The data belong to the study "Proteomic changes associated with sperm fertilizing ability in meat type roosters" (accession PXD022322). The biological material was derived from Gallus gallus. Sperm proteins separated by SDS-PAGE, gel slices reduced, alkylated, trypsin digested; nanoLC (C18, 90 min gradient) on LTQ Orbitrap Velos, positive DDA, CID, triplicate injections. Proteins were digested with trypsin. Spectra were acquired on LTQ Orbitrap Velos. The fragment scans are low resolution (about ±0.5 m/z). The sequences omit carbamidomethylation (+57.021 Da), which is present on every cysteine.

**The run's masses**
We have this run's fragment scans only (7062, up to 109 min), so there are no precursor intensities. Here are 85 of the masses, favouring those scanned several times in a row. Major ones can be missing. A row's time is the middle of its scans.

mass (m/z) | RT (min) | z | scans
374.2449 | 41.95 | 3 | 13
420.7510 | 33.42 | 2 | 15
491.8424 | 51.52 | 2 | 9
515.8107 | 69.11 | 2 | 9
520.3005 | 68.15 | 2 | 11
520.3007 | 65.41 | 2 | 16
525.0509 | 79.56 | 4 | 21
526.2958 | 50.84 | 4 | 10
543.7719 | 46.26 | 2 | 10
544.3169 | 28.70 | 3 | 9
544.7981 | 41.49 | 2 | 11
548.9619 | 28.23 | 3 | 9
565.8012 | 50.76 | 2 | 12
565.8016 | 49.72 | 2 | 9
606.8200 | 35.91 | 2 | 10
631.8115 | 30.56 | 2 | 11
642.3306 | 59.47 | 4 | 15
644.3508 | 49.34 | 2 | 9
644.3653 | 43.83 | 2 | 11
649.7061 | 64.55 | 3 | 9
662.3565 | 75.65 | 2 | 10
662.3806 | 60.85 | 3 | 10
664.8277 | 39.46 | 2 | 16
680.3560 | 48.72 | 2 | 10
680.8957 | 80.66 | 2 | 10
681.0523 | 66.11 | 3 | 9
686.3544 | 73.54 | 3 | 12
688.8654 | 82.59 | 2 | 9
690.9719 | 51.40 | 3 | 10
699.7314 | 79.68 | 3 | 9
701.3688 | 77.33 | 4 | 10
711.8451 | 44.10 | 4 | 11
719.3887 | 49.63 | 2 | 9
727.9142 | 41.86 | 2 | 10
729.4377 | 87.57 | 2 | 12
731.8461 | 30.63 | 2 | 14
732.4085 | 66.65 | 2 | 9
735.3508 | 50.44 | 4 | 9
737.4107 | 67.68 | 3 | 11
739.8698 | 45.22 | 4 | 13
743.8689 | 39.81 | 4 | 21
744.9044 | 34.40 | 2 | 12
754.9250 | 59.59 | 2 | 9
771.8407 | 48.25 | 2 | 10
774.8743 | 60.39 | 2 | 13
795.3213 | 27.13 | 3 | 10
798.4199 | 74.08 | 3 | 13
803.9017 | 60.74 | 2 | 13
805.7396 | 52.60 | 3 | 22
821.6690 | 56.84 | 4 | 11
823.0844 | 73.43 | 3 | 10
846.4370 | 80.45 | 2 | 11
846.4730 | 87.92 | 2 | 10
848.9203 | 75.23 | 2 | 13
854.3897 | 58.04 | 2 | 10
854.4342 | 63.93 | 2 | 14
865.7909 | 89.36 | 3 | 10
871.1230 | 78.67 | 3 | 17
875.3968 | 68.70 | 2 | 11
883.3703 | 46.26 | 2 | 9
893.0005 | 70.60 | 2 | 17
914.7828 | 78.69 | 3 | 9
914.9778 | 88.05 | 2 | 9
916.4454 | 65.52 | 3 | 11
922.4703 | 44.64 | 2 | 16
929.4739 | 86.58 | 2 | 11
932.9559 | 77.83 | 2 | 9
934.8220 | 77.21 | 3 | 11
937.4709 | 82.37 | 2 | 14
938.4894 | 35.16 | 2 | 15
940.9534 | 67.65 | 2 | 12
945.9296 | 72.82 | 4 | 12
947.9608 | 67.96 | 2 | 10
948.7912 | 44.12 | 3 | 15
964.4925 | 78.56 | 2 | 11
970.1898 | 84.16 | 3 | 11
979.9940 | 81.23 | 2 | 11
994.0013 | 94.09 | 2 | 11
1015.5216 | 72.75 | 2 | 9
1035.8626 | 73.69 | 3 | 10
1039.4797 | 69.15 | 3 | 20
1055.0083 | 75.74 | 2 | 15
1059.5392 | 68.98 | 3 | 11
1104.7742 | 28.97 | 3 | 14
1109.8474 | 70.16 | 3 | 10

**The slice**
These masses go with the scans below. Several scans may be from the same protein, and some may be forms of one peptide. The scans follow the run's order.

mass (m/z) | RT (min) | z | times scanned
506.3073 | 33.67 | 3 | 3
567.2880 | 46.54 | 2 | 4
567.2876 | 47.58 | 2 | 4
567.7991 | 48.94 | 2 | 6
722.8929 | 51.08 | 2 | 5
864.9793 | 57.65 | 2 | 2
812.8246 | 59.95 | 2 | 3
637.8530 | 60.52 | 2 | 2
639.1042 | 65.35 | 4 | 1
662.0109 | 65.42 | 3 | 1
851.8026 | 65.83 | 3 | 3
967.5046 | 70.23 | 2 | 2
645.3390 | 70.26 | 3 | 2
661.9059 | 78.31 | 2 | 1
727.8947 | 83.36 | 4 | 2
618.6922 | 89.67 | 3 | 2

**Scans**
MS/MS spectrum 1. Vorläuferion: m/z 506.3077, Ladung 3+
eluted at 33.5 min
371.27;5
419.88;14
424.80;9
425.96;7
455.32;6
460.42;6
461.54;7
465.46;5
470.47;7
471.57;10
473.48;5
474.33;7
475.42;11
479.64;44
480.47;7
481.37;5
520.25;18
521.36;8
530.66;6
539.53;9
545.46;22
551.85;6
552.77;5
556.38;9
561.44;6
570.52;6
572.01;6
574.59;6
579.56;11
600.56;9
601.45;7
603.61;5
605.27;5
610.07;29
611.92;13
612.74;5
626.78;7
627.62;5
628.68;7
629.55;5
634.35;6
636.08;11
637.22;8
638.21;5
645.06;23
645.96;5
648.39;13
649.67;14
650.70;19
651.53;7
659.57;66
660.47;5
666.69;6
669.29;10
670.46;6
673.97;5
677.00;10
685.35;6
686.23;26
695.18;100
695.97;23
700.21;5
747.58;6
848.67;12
Assignment: KAVEAGLTVKPYIK (confident, 99%)
Peak annotations: y4+ (520.25) | y5+ +K (648.39) | y6+ +V (747.58) | y7+ +T (848.67) | y7++ (424.80) | y10++ +AGL (545.46) | y11++ +E (610.07) | y12++ +V (659.57) | y13++ +A (695.18) | b6+ (556.38) | b7+ +L (669.29) | b13-H2O++ (677.00) | b13++ or y13-H2O++ (686.23) | y4+ iso1 (521.36)

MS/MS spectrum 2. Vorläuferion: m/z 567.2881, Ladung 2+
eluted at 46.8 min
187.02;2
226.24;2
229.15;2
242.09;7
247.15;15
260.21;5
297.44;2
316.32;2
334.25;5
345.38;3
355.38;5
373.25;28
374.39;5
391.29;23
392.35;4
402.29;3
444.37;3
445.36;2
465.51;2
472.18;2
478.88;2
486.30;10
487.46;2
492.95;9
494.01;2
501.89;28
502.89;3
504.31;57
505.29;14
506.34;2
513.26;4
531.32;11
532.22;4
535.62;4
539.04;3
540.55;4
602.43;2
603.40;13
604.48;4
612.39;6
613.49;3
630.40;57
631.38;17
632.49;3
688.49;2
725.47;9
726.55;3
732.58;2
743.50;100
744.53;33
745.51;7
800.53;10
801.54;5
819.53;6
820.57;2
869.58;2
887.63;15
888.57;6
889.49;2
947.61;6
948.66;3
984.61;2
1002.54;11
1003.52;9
Assignment: ADKSEVLGSDL (confident, 99%)
Peak annotations: y2+ +DL (247.15) | y3+ +S (334.25) | y4+ +G (391.29) | y5+ +L (504.31) | y6+ +V (603.40) | y7+ +E (732.58) | y8+ +S (819.53) | y9+ +K (947.61) | b4+ (402.29) | b5+ +E (531.32) | b6+ +V (630.40) | b7+ +L (743.50) | b8+ +G (800.53) | b9+ +S (887.63) | b10+ +D (1002.54) | b10++ (501.89) | y2-H2O+ (229.15) | y4-H2O+ (373.25) | y5-H2O+ (486.30) | b5-H2O+ (513.26) | b6-H2O+ (612.39) | b7-H2O+ (725.47) | b9-H2O+ (869.58) | b10-H2O++ (492.95) | a6+ (602.43) | y4+ iso1 (392.35) | y5-H2O+ iso1 (487.46) | y5+ iso1 (505.29) | b5+ iso1 (532.22) | y6+ iso1 (604.48) | b6+ iso1 (631.38) | b7+ iso1 (744.53) | y8+ iso1 (820.57) | b9+ iso1 (888.57) | y9+ iso1 (948.66) | b10+ iso1 (1003.52)

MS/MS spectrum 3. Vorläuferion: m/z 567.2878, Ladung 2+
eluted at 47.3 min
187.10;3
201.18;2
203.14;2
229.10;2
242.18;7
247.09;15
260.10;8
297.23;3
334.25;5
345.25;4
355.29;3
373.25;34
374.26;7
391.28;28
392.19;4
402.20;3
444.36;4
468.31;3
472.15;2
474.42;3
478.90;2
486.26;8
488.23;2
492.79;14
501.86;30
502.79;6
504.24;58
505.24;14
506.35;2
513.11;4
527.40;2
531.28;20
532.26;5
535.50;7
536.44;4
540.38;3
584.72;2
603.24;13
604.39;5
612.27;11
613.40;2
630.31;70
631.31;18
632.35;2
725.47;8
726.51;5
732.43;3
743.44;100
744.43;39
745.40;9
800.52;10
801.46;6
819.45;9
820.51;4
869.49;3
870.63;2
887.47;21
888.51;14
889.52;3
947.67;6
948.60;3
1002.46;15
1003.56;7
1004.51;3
The same precursor as scan 2. The peaks in common include that scan's y2+, y3+, y4+, y5+, y6+, y7+, y8+ and y9+.
Assignment: ADKSEVLGSDL (confident, 99%)
Peak annotations: y2+ +DL (247.09) | y3+ +S (334.25) | y4+ +G (391.28) | y5+ +L (504.24) | y6+ +V (603.24) | y7+ +E (732.43) | y8+ +S (819.45) | y9+ +K (947.67) | y9++ (474.42) | b2+ +AD (187.10) | b4+ +KS (402.20) | b5+ +E (531.28) | b6+ +V (630.31) | b7+ +L (743.44) | b8+ +G (800.52) | b9+ +S (887.47) | b10+ +D (1002.46) | b10++ (501.86) | y2-H2O+ (229.10) | y5-H2O+ (486.26) | b3-H2O+ (297.23) | b6-H2O+ (612.27) | b7-H2O+ (725.47) | b9-H2O+ (869.49) | y4+ iso1 (392.19) | y5+ iso1 (505.24) | b5+ iso1 (532.26) | y6+ iso1 (604.39) | b6+ iso1 (631.31) | b7+ iso1 (744.43) | y8+ iso1 (820.51) | b9-H2O+ iso1 (870.63) | b9+ iso1 (888.51) | y9+ iso1 (948.60) | b10+ iso1 (1003.56)

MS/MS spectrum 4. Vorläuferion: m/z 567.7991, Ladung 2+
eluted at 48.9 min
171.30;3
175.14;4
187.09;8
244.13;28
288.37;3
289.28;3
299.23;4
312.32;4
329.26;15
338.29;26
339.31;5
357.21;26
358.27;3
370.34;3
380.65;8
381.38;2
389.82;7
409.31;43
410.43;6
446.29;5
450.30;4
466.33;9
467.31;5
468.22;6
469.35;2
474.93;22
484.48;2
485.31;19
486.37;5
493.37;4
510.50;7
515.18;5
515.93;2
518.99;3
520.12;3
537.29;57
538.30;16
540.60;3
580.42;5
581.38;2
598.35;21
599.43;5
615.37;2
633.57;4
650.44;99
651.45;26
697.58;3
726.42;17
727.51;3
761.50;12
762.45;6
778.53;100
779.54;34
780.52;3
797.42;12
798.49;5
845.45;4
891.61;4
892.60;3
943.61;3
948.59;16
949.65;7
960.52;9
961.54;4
Assignment: DAGLQLQAYR (confident, 99%)
Peak annotations: y1+ +R (175.14) | y2+ +Y (338.29) | y3+ +A (409.31) | y4+ +Q (537.29) | y5+ +L (650.44) | y6+ +Q (778.53) | y7+ +L (891.61) | y7++ (446.29) | y8+ +G (948.59) | y8++ (474.93) | b2+ +DA (187.09) | b3+ +G (244.13) | b4+ +L (357.21) | b5+ +Q (485.31) | b6+ +L (598.35) | b7+ +Q (726.42) | b8+ +A (797.42) | b9+ +Y (960.52) | y6-NH3+ (761.50) | b5-NH3+ (468.22) | b6-H2O+ (580.42) | a4+ (329.26) | b4+ iso1 (358.27) | y3+ iso1 (410.43) | b5-NH3+ iso1 (469.35) | b5+ iso1 (486.37) | y4+ iso1 (538.30) | b6+ iso1 (599.43) | y5+ iso1 (651.45) | b7+ iso1 (727.51) | y6-NH3+ iso1 (762.45) | y6+ iso1 (779.54) | b8+ iso1 (798.49) | y8+ iso1 (949.65) | b9+ iso1 (961.54)

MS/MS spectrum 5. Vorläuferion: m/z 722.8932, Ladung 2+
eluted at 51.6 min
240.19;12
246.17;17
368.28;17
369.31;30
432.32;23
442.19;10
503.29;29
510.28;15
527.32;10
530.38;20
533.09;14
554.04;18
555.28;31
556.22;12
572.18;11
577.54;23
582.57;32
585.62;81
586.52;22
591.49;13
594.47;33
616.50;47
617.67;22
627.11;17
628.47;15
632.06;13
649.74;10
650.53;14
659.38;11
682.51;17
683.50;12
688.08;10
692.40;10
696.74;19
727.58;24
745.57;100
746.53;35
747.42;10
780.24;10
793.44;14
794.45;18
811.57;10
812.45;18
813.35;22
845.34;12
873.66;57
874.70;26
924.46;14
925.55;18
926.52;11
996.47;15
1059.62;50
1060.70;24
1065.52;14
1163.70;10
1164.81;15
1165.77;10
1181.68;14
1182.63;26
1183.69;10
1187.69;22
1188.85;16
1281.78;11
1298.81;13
Assignment: QEQWKELASVVK (confident, 99%)
Peak annotations: y2+ +VK (246.17) | y4+ +SV (432.32) | y5+ +A (503.29) | y6+ +L (616.50) | y7+ +E (745.57) | y8+ +K (873.66) | y9+ +W (1059.62) | y9++ (530.38) | y10+ +Q (1187.69) | y10++ (594.47) | b4+ (572.18) | b2-H2O+ (240.19) | b3-H2O+ (368.28) | b3-NH3+ (369.31) | b4-NH3+ (555.28) | b6-NH3+ (812.45) | b7-H2O+ (924.46) | b7-NH3+ (925.55) | b8-NH3+ (996.47) | b10-H2O+ (1181.68) | b10-NH3+ (1182.63) | b11+ or y11-H2O+ (1298.81) | b4-NH3+ iso1 (556.22) | y6+ iso1 (617.67) | y7+ iso1 (746.53) | y8+ iso1 (874.70) | b7-NH3+ iso1 (926.52) | y9+ iso1 (1060.70) | b10-NH3+ iso1 (1183.69) | y10+ iso1 (1188.85)

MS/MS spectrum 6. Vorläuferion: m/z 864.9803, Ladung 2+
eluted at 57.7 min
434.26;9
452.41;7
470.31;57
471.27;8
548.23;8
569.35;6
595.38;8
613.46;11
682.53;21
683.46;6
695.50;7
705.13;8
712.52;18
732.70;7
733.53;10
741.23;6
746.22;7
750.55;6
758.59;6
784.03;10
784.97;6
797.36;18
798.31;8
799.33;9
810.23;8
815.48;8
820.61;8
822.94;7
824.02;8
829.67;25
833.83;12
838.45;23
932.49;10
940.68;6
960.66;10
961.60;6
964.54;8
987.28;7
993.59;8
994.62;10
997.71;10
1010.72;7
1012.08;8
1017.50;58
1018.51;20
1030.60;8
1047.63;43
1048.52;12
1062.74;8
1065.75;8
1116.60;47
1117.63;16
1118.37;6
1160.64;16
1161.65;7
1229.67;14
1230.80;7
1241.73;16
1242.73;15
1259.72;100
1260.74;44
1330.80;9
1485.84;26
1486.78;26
Assignment: KGVNTLVGYDLVPEPK (confident, 99%)
Peak annotations: y4+ (470.31) | y5+ +V (569.35) | y6+ +L (682.53) | y7+ +D (797.36) | y8+ +Y (960.66) | y9+ +G (1017.50) | y10+ +V (1116.60) | y11+ +L (1229.67) | y12+ +T (1330.80) | b6+ (613.46) | b7+ +V (712.52) | b9+ +GY (932.49) | b10+ +D (1047.63) | b11+ +L (1160.64) | b12+ +V (1259.72) | b14+ +PE (1485.84) | y4-H2O+ (452.41) | b6-H2O+ (595.38) | b7-NH3+ (695.50) | b10-NH3+ (1030.60) | b12-H2O+ (1241.73) | y4+ iso1 (471.27) | y6+ iso1 (683.46) | y7+ iso1 (798.31) | y8+ iso1 (961.60) | y9+ iso1 (1018.51) | b10+ iso1 (1048.52) | y10+ iso1 (1117.63) | b11+ iso1 (1161.65) | y11+ iso1 (1230.80) | b12+ iso1 (1260.74) | b14+ iso1 (1486.78)

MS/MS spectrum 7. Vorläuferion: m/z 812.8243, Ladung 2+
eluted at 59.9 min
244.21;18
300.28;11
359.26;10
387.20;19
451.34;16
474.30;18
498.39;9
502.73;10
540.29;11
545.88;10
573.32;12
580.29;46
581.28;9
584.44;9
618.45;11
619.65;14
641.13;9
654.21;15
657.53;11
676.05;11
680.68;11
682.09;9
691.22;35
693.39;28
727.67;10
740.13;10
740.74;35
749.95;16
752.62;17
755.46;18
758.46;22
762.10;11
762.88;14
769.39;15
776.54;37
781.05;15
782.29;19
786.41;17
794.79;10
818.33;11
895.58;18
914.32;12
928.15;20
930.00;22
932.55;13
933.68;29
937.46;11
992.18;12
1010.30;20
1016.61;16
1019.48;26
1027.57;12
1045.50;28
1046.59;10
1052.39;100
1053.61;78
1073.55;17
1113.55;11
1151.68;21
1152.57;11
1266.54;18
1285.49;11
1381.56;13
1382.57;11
Assignment: GWDDVDDEIEEM(+15.99)R (confident, 99%)
Peak annotations: y3+ +EM(+15.99)R (451.34) | y4+ +E (580.29) | y5+ +I (693.39) | y7+ +DE (937.46) | y8+ +D (1052.39) | y9+ +V (1151.68) | y10+ +D (1266.54) | y11+ +D (1381.56) | y11++ (691.22) | b2+ +GW (244.21) | b3+ +D (359.26) | b4+ +D (474.30) | b5+ +V (573.32) | b9+ (1045.50) | b8-H2O+ (914.32) | b11-H2O+ (1285.49) | y4+ iso1 (581.28) | b9+ iso1 (1046.59) | y9+ iso1 (1152.57) | y11+ iso1 (1382.57)

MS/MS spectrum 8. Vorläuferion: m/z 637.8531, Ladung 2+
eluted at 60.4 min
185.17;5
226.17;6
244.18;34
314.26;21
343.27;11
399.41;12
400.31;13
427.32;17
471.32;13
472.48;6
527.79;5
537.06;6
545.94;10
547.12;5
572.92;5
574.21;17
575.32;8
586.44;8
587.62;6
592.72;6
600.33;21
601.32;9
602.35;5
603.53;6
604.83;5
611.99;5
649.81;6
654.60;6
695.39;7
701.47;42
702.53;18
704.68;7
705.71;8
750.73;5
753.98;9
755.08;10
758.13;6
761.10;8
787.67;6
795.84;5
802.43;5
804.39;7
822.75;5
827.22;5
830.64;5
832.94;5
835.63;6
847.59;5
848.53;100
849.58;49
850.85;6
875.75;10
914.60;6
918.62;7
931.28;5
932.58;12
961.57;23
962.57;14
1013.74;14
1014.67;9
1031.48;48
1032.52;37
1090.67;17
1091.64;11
Assignment: LAEIFTEAGVPK (confident, 99%)
Peak annotations: y2+ +PK (244.18) | y3+ +V (343.27) | y4+ +G (400.31) | y5+ +A (471.32) | y6+ +E (600.33) | y7+ +T (701.47) | y8+ +F (848.53) | y9+ +I (961.57) | y10+ +E (1090.67) | y10++ (545.94) | b2+ +LA (185.17) | b3+ +E (314.26) | b4+ +I (427.32) | b7+ +FTE (804.39) | b9+ +AG (932.58) | b10+ +V (1031.48) | y2-H2O+ (226.17) | b9-H2O+ (914.60) | a4+ (399.41) | a8+ (847.59) | y6+ iso1 (601.32) | y7+ iso1 (702.53) | y8+ iso1 (849.58) | y9+ iso1 (962.57) | b10+ iso1 (1032.52) | y10+ iso1 (1091.64)

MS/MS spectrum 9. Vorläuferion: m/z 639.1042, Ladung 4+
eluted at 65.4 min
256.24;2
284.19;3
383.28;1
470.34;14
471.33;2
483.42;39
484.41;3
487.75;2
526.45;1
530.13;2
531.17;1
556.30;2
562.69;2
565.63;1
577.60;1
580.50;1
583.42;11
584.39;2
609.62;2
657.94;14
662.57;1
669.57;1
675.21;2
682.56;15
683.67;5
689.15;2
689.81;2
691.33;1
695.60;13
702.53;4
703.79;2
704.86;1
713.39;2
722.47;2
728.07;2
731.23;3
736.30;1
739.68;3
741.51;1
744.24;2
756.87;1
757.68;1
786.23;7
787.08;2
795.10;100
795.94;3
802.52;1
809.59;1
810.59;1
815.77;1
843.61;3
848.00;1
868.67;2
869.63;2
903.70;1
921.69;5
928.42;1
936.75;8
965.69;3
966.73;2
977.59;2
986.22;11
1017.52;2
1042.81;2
Assignment: KVNLGVGAYRTDEGQPWVLPVVR (confident, 99%)
Peak annotations: y4+ (470.34) | y5+ +L (583.42) | y6+ +V (682.56) | y7+ +W (868.67) | y8+ +P (965.69) | y8++ (483.42) | b13++ (702.53) | b14++ +G (731.23) | b15++ +Q (795.10) | b16++ +P (843.61) | b17++ +W (936.75) | b18++ +V (986.22) | b18+++ (657.94) | b19+++ +L (695.60) | y4+ iso1 (471.33) | y5+ iso1 (584.39) | y6+ iso1 (683.67)

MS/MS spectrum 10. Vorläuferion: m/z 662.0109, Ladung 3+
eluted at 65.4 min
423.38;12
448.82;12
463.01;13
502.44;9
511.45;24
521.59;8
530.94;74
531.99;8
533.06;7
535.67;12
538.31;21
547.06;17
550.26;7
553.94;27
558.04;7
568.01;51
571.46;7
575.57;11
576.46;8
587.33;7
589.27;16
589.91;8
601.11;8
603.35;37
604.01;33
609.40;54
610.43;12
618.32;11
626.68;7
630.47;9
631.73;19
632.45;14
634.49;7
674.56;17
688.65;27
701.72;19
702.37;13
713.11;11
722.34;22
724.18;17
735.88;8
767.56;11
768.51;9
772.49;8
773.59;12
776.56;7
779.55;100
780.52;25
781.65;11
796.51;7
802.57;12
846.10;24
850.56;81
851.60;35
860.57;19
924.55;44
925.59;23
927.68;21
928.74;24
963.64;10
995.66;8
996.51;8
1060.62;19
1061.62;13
Assignment: KM(+15.99)DKEYLPIAGLADFTR (confident, 99%)
Peak annotations: y3+ +FTR (423.38) | y4+ +D (538.31) | y5+ +A (609.40) | y6+ +L (722.34) | y7+ +G (779.55) | y8+ +A (850.56) | y9+ +I (963.64) | y10+ +P (1060.62) | y10++ (530.94) | y11++ +L (587.33) | y16++ (928.74) | b7+ (924.55) | b7++ (463.01) | b8++ +P (511.45) | b9++ +I (568.01) | b10++ +A (603.35) | b12++ +GL (688.65) | b13++ +A (724.18) | b15-H2O++ or y15-H2O++ (846.10) | y5+ iso1 (610.43) | y7+ iso1 (780.52) | y8+ iso1 (851.60) | b7+ iso1 (925.59) | y10+ iso1 (1061.62)

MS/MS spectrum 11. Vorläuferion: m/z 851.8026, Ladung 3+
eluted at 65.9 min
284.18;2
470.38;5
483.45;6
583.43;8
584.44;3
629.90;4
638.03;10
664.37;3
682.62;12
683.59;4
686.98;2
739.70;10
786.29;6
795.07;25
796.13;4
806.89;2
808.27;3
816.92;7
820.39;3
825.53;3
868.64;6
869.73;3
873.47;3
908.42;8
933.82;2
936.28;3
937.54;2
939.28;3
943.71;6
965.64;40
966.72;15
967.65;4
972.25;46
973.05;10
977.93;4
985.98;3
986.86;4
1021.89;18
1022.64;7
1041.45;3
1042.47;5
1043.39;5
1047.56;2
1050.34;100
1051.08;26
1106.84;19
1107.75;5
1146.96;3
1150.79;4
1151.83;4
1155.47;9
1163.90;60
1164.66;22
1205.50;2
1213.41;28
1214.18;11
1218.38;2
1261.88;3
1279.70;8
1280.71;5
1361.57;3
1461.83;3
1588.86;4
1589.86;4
Same neutral mass as scan 9, in a different charge state. Recurring here: scan 9's b15++, b18++, y4+, y5+, y6+, y7+, y8+ and y8++.
Assignment: KVNLGVGAYRTDEGQPWVLPVVR (confident, 99%)
Peak annotations: y4+ (470.38) | y5+ +L (583.43) | y6+ +V (682.62) | y7+ +W (868.64) | y8+ +P (965.64) | y8++ (483.45) | y10+ +GQ (1150.79) | y11+ +E (1279.70) | y16++ (943.71) | y17++ +G (972.25) | y18++ +V (1021.89) | y19++ +G (1050.34) | y20++ +L (1106.84) | y21++ +N (1163.90) | y22++ +V (1213.41) | b12++ (638.03) | b15+ +EGQ (1588.86) | b15++ (795.07) | b18++ +PWV (985.98) | b8+ or y13-H2O++ (739.70) | y5+ iso1 (584.44) | y6+ iso1 (683.59) | y7+ iso1 (869.73) | y8+ iso1 (966.72) | y11+ iso1 (1280.71) | b15+ iso1 (1589.86)

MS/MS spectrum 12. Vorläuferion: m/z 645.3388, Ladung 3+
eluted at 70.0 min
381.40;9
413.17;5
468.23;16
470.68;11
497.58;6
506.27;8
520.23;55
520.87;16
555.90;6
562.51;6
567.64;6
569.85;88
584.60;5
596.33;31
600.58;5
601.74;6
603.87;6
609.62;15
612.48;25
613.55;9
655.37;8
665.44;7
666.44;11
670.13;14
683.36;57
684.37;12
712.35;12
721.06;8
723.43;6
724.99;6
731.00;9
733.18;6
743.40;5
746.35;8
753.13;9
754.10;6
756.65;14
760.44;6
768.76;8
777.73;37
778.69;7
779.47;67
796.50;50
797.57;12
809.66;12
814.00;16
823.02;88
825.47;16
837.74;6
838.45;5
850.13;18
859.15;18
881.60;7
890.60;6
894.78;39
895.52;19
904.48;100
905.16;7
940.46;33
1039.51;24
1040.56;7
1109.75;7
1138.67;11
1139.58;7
Assignment: HFIEQGIDVVLSQSYAK (confident, 99%)
Peak annotations: y4+ (468.23) | y5+ +Q (596.33) | y6+ +S (683.36) | y7+ +L (796.50) | y8+ +V (895.52) | y10+ +DV (1109.75) | b5+ (655.37) | b6+ +G (712.35) | b8+ +ID (940.46) | b8++ (470.68) | b9+ +V (1039.51) | b9++ (520.23) | b10+ +V (1138.67) | b10++ (569.85) | b12++ +LS (670.13) | b14++ +QS (777.73) | b15++ +Y (859.15) | b16++ +A (894.78) | y6-H2O+ (665.44) | y7-NH3+ (779.47) | b15-H2O++ (850.13) | b7+ or y15++ (825.47) | y7+ iso1 (797.57) | b9+ iso1 (1040.56) | b10+ iso1 (1139.58)

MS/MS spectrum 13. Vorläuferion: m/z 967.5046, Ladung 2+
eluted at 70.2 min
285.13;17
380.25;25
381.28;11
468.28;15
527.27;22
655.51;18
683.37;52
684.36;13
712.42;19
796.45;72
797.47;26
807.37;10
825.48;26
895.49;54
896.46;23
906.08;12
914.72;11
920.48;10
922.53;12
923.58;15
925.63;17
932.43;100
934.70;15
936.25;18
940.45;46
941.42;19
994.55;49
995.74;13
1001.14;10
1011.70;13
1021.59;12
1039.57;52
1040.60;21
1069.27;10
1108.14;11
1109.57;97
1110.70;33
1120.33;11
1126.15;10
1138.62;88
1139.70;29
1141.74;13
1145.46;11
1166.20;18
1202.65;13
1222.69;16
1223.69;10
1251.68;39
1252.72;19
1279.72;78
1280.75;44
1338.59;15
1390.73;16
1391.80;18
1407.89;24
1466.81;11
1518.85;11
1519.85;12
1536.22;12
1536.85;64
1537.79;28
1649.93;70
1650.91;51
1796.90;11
Same neutral mass as scan 12, in a different charge state and at about the same time. The peaks in common include that scan's b8+, b9+, b10+, y4+, y6+, y7+, y8+ and y10+.
Assignment: HFIEQGIDVVLSQSYAK (confident, 99%)
Peak annotations: y3+ +YAK (381.28) | y4+ +S (468.28) | y6+ +SQ (683.37) | y7+ +L (796.45) | y8+ +V (895.49) | y9+ +V (994.55) | y10+ +D (1109.57) | y11+ +I (1222.69) | y12+ +G (1279.72) | y13+ +Q (1407.89) | y14+ +E (1536.85) | y15+ +I (1649.93) | y16+ +F (1796.90) | b2+ +HF (285.13) | b4+ +IE (527.27) | b6+ +QG (712.42) | b7+ +I (825.48) | b8+ +D (940.45) | b9+ +V (1039.57) | b10+ +V (1138.62) | b11+ +L (1251.68) | b12+ +S (1338.59) | b13+ +Q (1466.81) | y13-NH3+ (1390.73) | y14-H2O+ (1518.85) | y14-NH3+ (1519.85) | b3-H2O+ (380.25) | b7-H2O+ (807.37) | b8-H2O+ (922.53) | b9-H2O+ (1021.59) | y8+ iso1 (896.46) | b8+ iso1 (941.42) | y9+ iso1 (995.74) | b9+ iso1 (1040.60) | y10+ iso1 (1110.70) | b10+ iso1 (1139.70) | y11+ iso1 (1223.69) | b11+ iso1 (1252.72) | y12+ iso1 (1280.75) | y14+ iso1 (1537.79) | y15+ iso1 (1650.91)

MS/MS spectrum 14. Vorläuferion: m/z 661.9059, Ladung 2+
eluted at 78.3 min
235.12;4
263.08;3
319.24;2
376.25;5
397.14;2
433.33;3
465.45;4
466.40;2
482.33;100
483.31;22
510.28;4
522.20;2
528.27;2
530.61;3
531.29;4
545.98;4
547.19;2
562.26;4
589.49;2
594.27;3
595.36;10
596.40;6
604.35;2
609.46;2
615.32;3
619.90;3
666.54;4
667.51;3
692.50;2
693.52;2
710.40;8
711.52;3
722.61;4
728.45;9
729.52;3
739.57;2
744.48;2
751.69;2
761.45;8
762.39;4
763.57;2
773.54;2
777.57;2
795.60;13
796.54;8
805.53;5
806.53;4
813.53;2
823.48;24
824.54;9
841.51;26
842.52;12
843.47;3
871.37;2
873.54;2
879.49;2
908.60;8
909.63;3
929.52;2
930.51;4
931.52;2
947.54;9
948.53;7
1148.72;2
Assignment: LTSILEAIPPIR (confident, 99%)
Peak annotations: y4+ (482.33) | y5+ +I (595.36) | y6+ +A (666.54) | y7+ +E (795.60) | y8+ +L (908.60) | b7+ (728.45) | b8+ +I (841.51) | b11+ +PPI (1148.72) | b5-H2O+ (510.28) | b7-H2O+ (710.40) | b8-H2O+ (823.48) | y4+ iso1 (483.31) | b7-H2O+ iso1 (711.52) | b7+ iso1 (729.52) | y7+ iso1 (796.54) | b8-H2O+ iso1 (824.54) | b8+ iso1 (842.52) | y8+ iso1 (909.63)

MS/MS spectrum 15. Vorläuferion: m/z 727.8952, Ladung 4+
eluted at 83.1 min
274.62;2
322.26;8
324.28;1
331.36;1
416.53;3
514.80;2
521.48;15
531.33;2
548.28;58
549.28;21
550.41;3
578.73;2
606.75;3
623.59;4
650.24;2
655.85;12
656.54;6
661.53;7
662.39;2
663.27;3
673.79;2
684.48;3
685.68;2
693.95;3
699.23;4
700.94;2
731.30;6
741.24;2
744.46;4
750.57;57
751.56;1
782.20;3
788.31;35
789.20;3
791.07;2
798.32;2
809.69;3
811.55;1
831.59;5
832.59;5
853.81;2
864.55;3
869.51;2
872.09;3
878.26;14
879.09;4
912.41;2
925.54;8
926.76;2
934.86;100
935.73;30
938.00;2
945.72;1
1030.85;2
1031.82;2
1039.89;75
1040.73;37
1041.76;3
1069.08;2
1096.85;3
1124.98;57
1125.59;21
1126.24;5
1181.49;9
Assignment: KVEQLIAGDGSLNHEYLPILGLPEFR (confident, 99%)
Peak annotations: y2+ +FR (322.26) | y4+ +PE (548.28) | y5+ +L (661.53) | y7+ +LG (831.59) | y7++ (416.53) | y9++ +PI (521.48) | b16++ (878.26) | b17++ +L (934.86) | b18+++ +P (655.85) | b19++ +I (1039.89) | b21++ +LG (1124.98) | b21+++ (750.57) | b22++ +L (1181.49) | b17-H2O++ (925.54) | y4+ iso1 (549.28) | y5+ iso1 (662.39)

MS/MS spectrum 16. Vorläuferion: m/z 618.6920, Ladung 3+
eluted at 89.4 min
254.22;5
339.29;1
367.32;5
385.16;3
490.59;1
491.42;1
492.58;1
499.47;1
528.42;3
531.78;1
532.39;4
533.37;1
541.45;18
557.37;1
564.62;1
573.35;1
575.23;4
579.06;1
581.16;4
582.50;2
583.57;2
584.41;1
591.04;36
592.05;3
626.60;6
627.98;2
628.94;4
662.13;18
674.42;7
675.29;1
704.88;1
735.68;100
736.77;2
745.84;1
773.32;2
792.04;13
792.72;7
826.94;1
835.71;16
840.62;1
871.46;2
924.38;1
Assignment: (+42.01)-AASIFAAVPRAPPVAVFK (confident, 99%)
Peak annotations: y10++ (541.45) | y11++ +V (591.04) | y12++ +A (626.60) | y13++ +A (662.13) | y14++ +F (735.68) | y15++ +I (792.04) | y15+++ (528.42) | y16++ +S (835.71) | y17+++ +A (581.16) | b4+ (385.16) | b7+ +FAA (674.42) | b3-H2O+ (254.22) | b4-H2O+ (367.32) | b7+ iso1 (675.29)

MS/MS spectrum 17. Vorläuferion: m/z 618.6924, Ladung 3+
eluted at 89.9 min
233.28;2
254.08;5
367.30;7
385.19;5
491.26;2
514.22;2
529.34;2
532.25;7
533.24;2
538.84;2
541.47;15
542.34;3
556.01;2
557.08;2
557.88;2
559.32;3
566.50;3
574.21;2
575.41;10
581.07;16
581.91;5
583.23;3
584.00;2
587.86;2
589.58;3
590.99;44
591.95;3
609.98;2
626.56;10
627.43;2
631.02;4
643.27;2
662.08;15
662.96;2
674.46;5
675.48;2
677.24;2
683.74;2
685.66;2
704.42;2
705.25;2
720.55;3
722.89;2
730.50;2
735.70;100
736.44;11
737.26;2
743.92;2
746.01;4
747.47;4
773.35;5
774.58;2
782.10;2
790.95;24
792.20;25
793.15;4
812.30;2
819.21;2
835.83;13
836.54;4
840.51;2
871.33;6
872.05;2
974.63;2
Same precursor as scan 16. The peaks in common include scan 16's y10++, y11++, y12++, y13++, y14++, y15++, y16++ and y17+++.
Assignment: (+42.01)-AASIFAAVPRAPPVAVFK (confident, 99%)
Peak annotations: y10++ (541.47) | y11++ +V (590.99) | y12++ +A (626.56) | y13++ +A (662.08) | y14++ +F (735.70) | y15++ +I (792.20) | y16++ +S (835.83) | y17++ +A (871.33) | y17+++ (581.07) | b4+ (385.19) | b5+ +F (532.25) | b7+ +AA (674.46) | b8+ +V (773.35) | y6-NH3+ (643.27) | b3-H2O+ (254.08) | b5+ iso1 (533.24) | b7+ iso1 (675.48)

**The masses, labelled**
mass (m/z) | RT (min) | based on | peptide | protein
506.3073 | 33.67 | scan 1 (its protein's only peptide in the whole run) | KAVEAGLTVKPYIK | ACO1 (rests on one peptide)
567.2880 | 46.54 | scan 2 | ADKSEVLGSDL | SLC2A5
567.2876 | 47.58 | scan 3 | ADKSEVLGSDL | SLC2A5
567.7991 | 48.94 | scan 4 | DAGLQLQAYR | GOT2
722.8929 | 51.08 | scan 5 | QEQWKELASVVK | GOT2
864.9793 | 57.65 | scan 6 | KGVNTLVGYDLVPEPK | COX5A
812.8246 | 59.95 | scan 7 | GWDDVDDEIEEM(+15.99)R | SLC2A5
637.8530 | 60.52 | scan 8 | LAEIFTEAGVPK | ALDH9A1
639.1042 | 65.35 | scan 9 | KVNLGVGAYRTDEGQPWVLPVVR | GOT1
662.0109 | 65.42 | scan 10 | KM(+15.99)DKEYLPIAGLADFTR | GOT2
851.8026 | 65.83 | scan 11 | KVNLGVGAYRTDEGQPWVLPVVR | GOT1
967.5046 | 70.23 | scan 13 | HFIEQGIDVVLSQSYAK | GOT2
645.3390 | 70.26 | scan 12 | HFIEQGIDVVLSQSYAK | GOT2
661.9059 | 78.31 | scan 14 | LTSILEAIPPIR | GMPR2
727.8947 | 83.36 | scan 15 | KVEQLIAGDGSLNHEYLPILGLPEFR | GOT1
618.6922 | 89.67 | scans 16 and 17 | (+42.01)-AASIFAAVPRAPPVAVFK | GOT1

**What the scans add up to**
- Scans 2, 3 and 7: 2 peptides of Solute carrier family 2, facilitated glucose transporter member 5 (SLC2A5, F1NVV4). These scans cover residues 247-259 and 509-519 of its 519 residues.
- Scans 4, 5, 10, 12 and 13: 4 peptides of Aspartate aminotransferase, mitochondrial (GOT2, P00508). These scans cover residues 84-100, 164-173, 216-227 and 256-272 of its 423 residues.
- Scans 9, 11, 15, 16 and 17: 3 peptides of Aspartate aminotransferase, cytoplasmic (GOT1, P00504). These scans cover residues 2-19 and 32-80 of its 412 residues.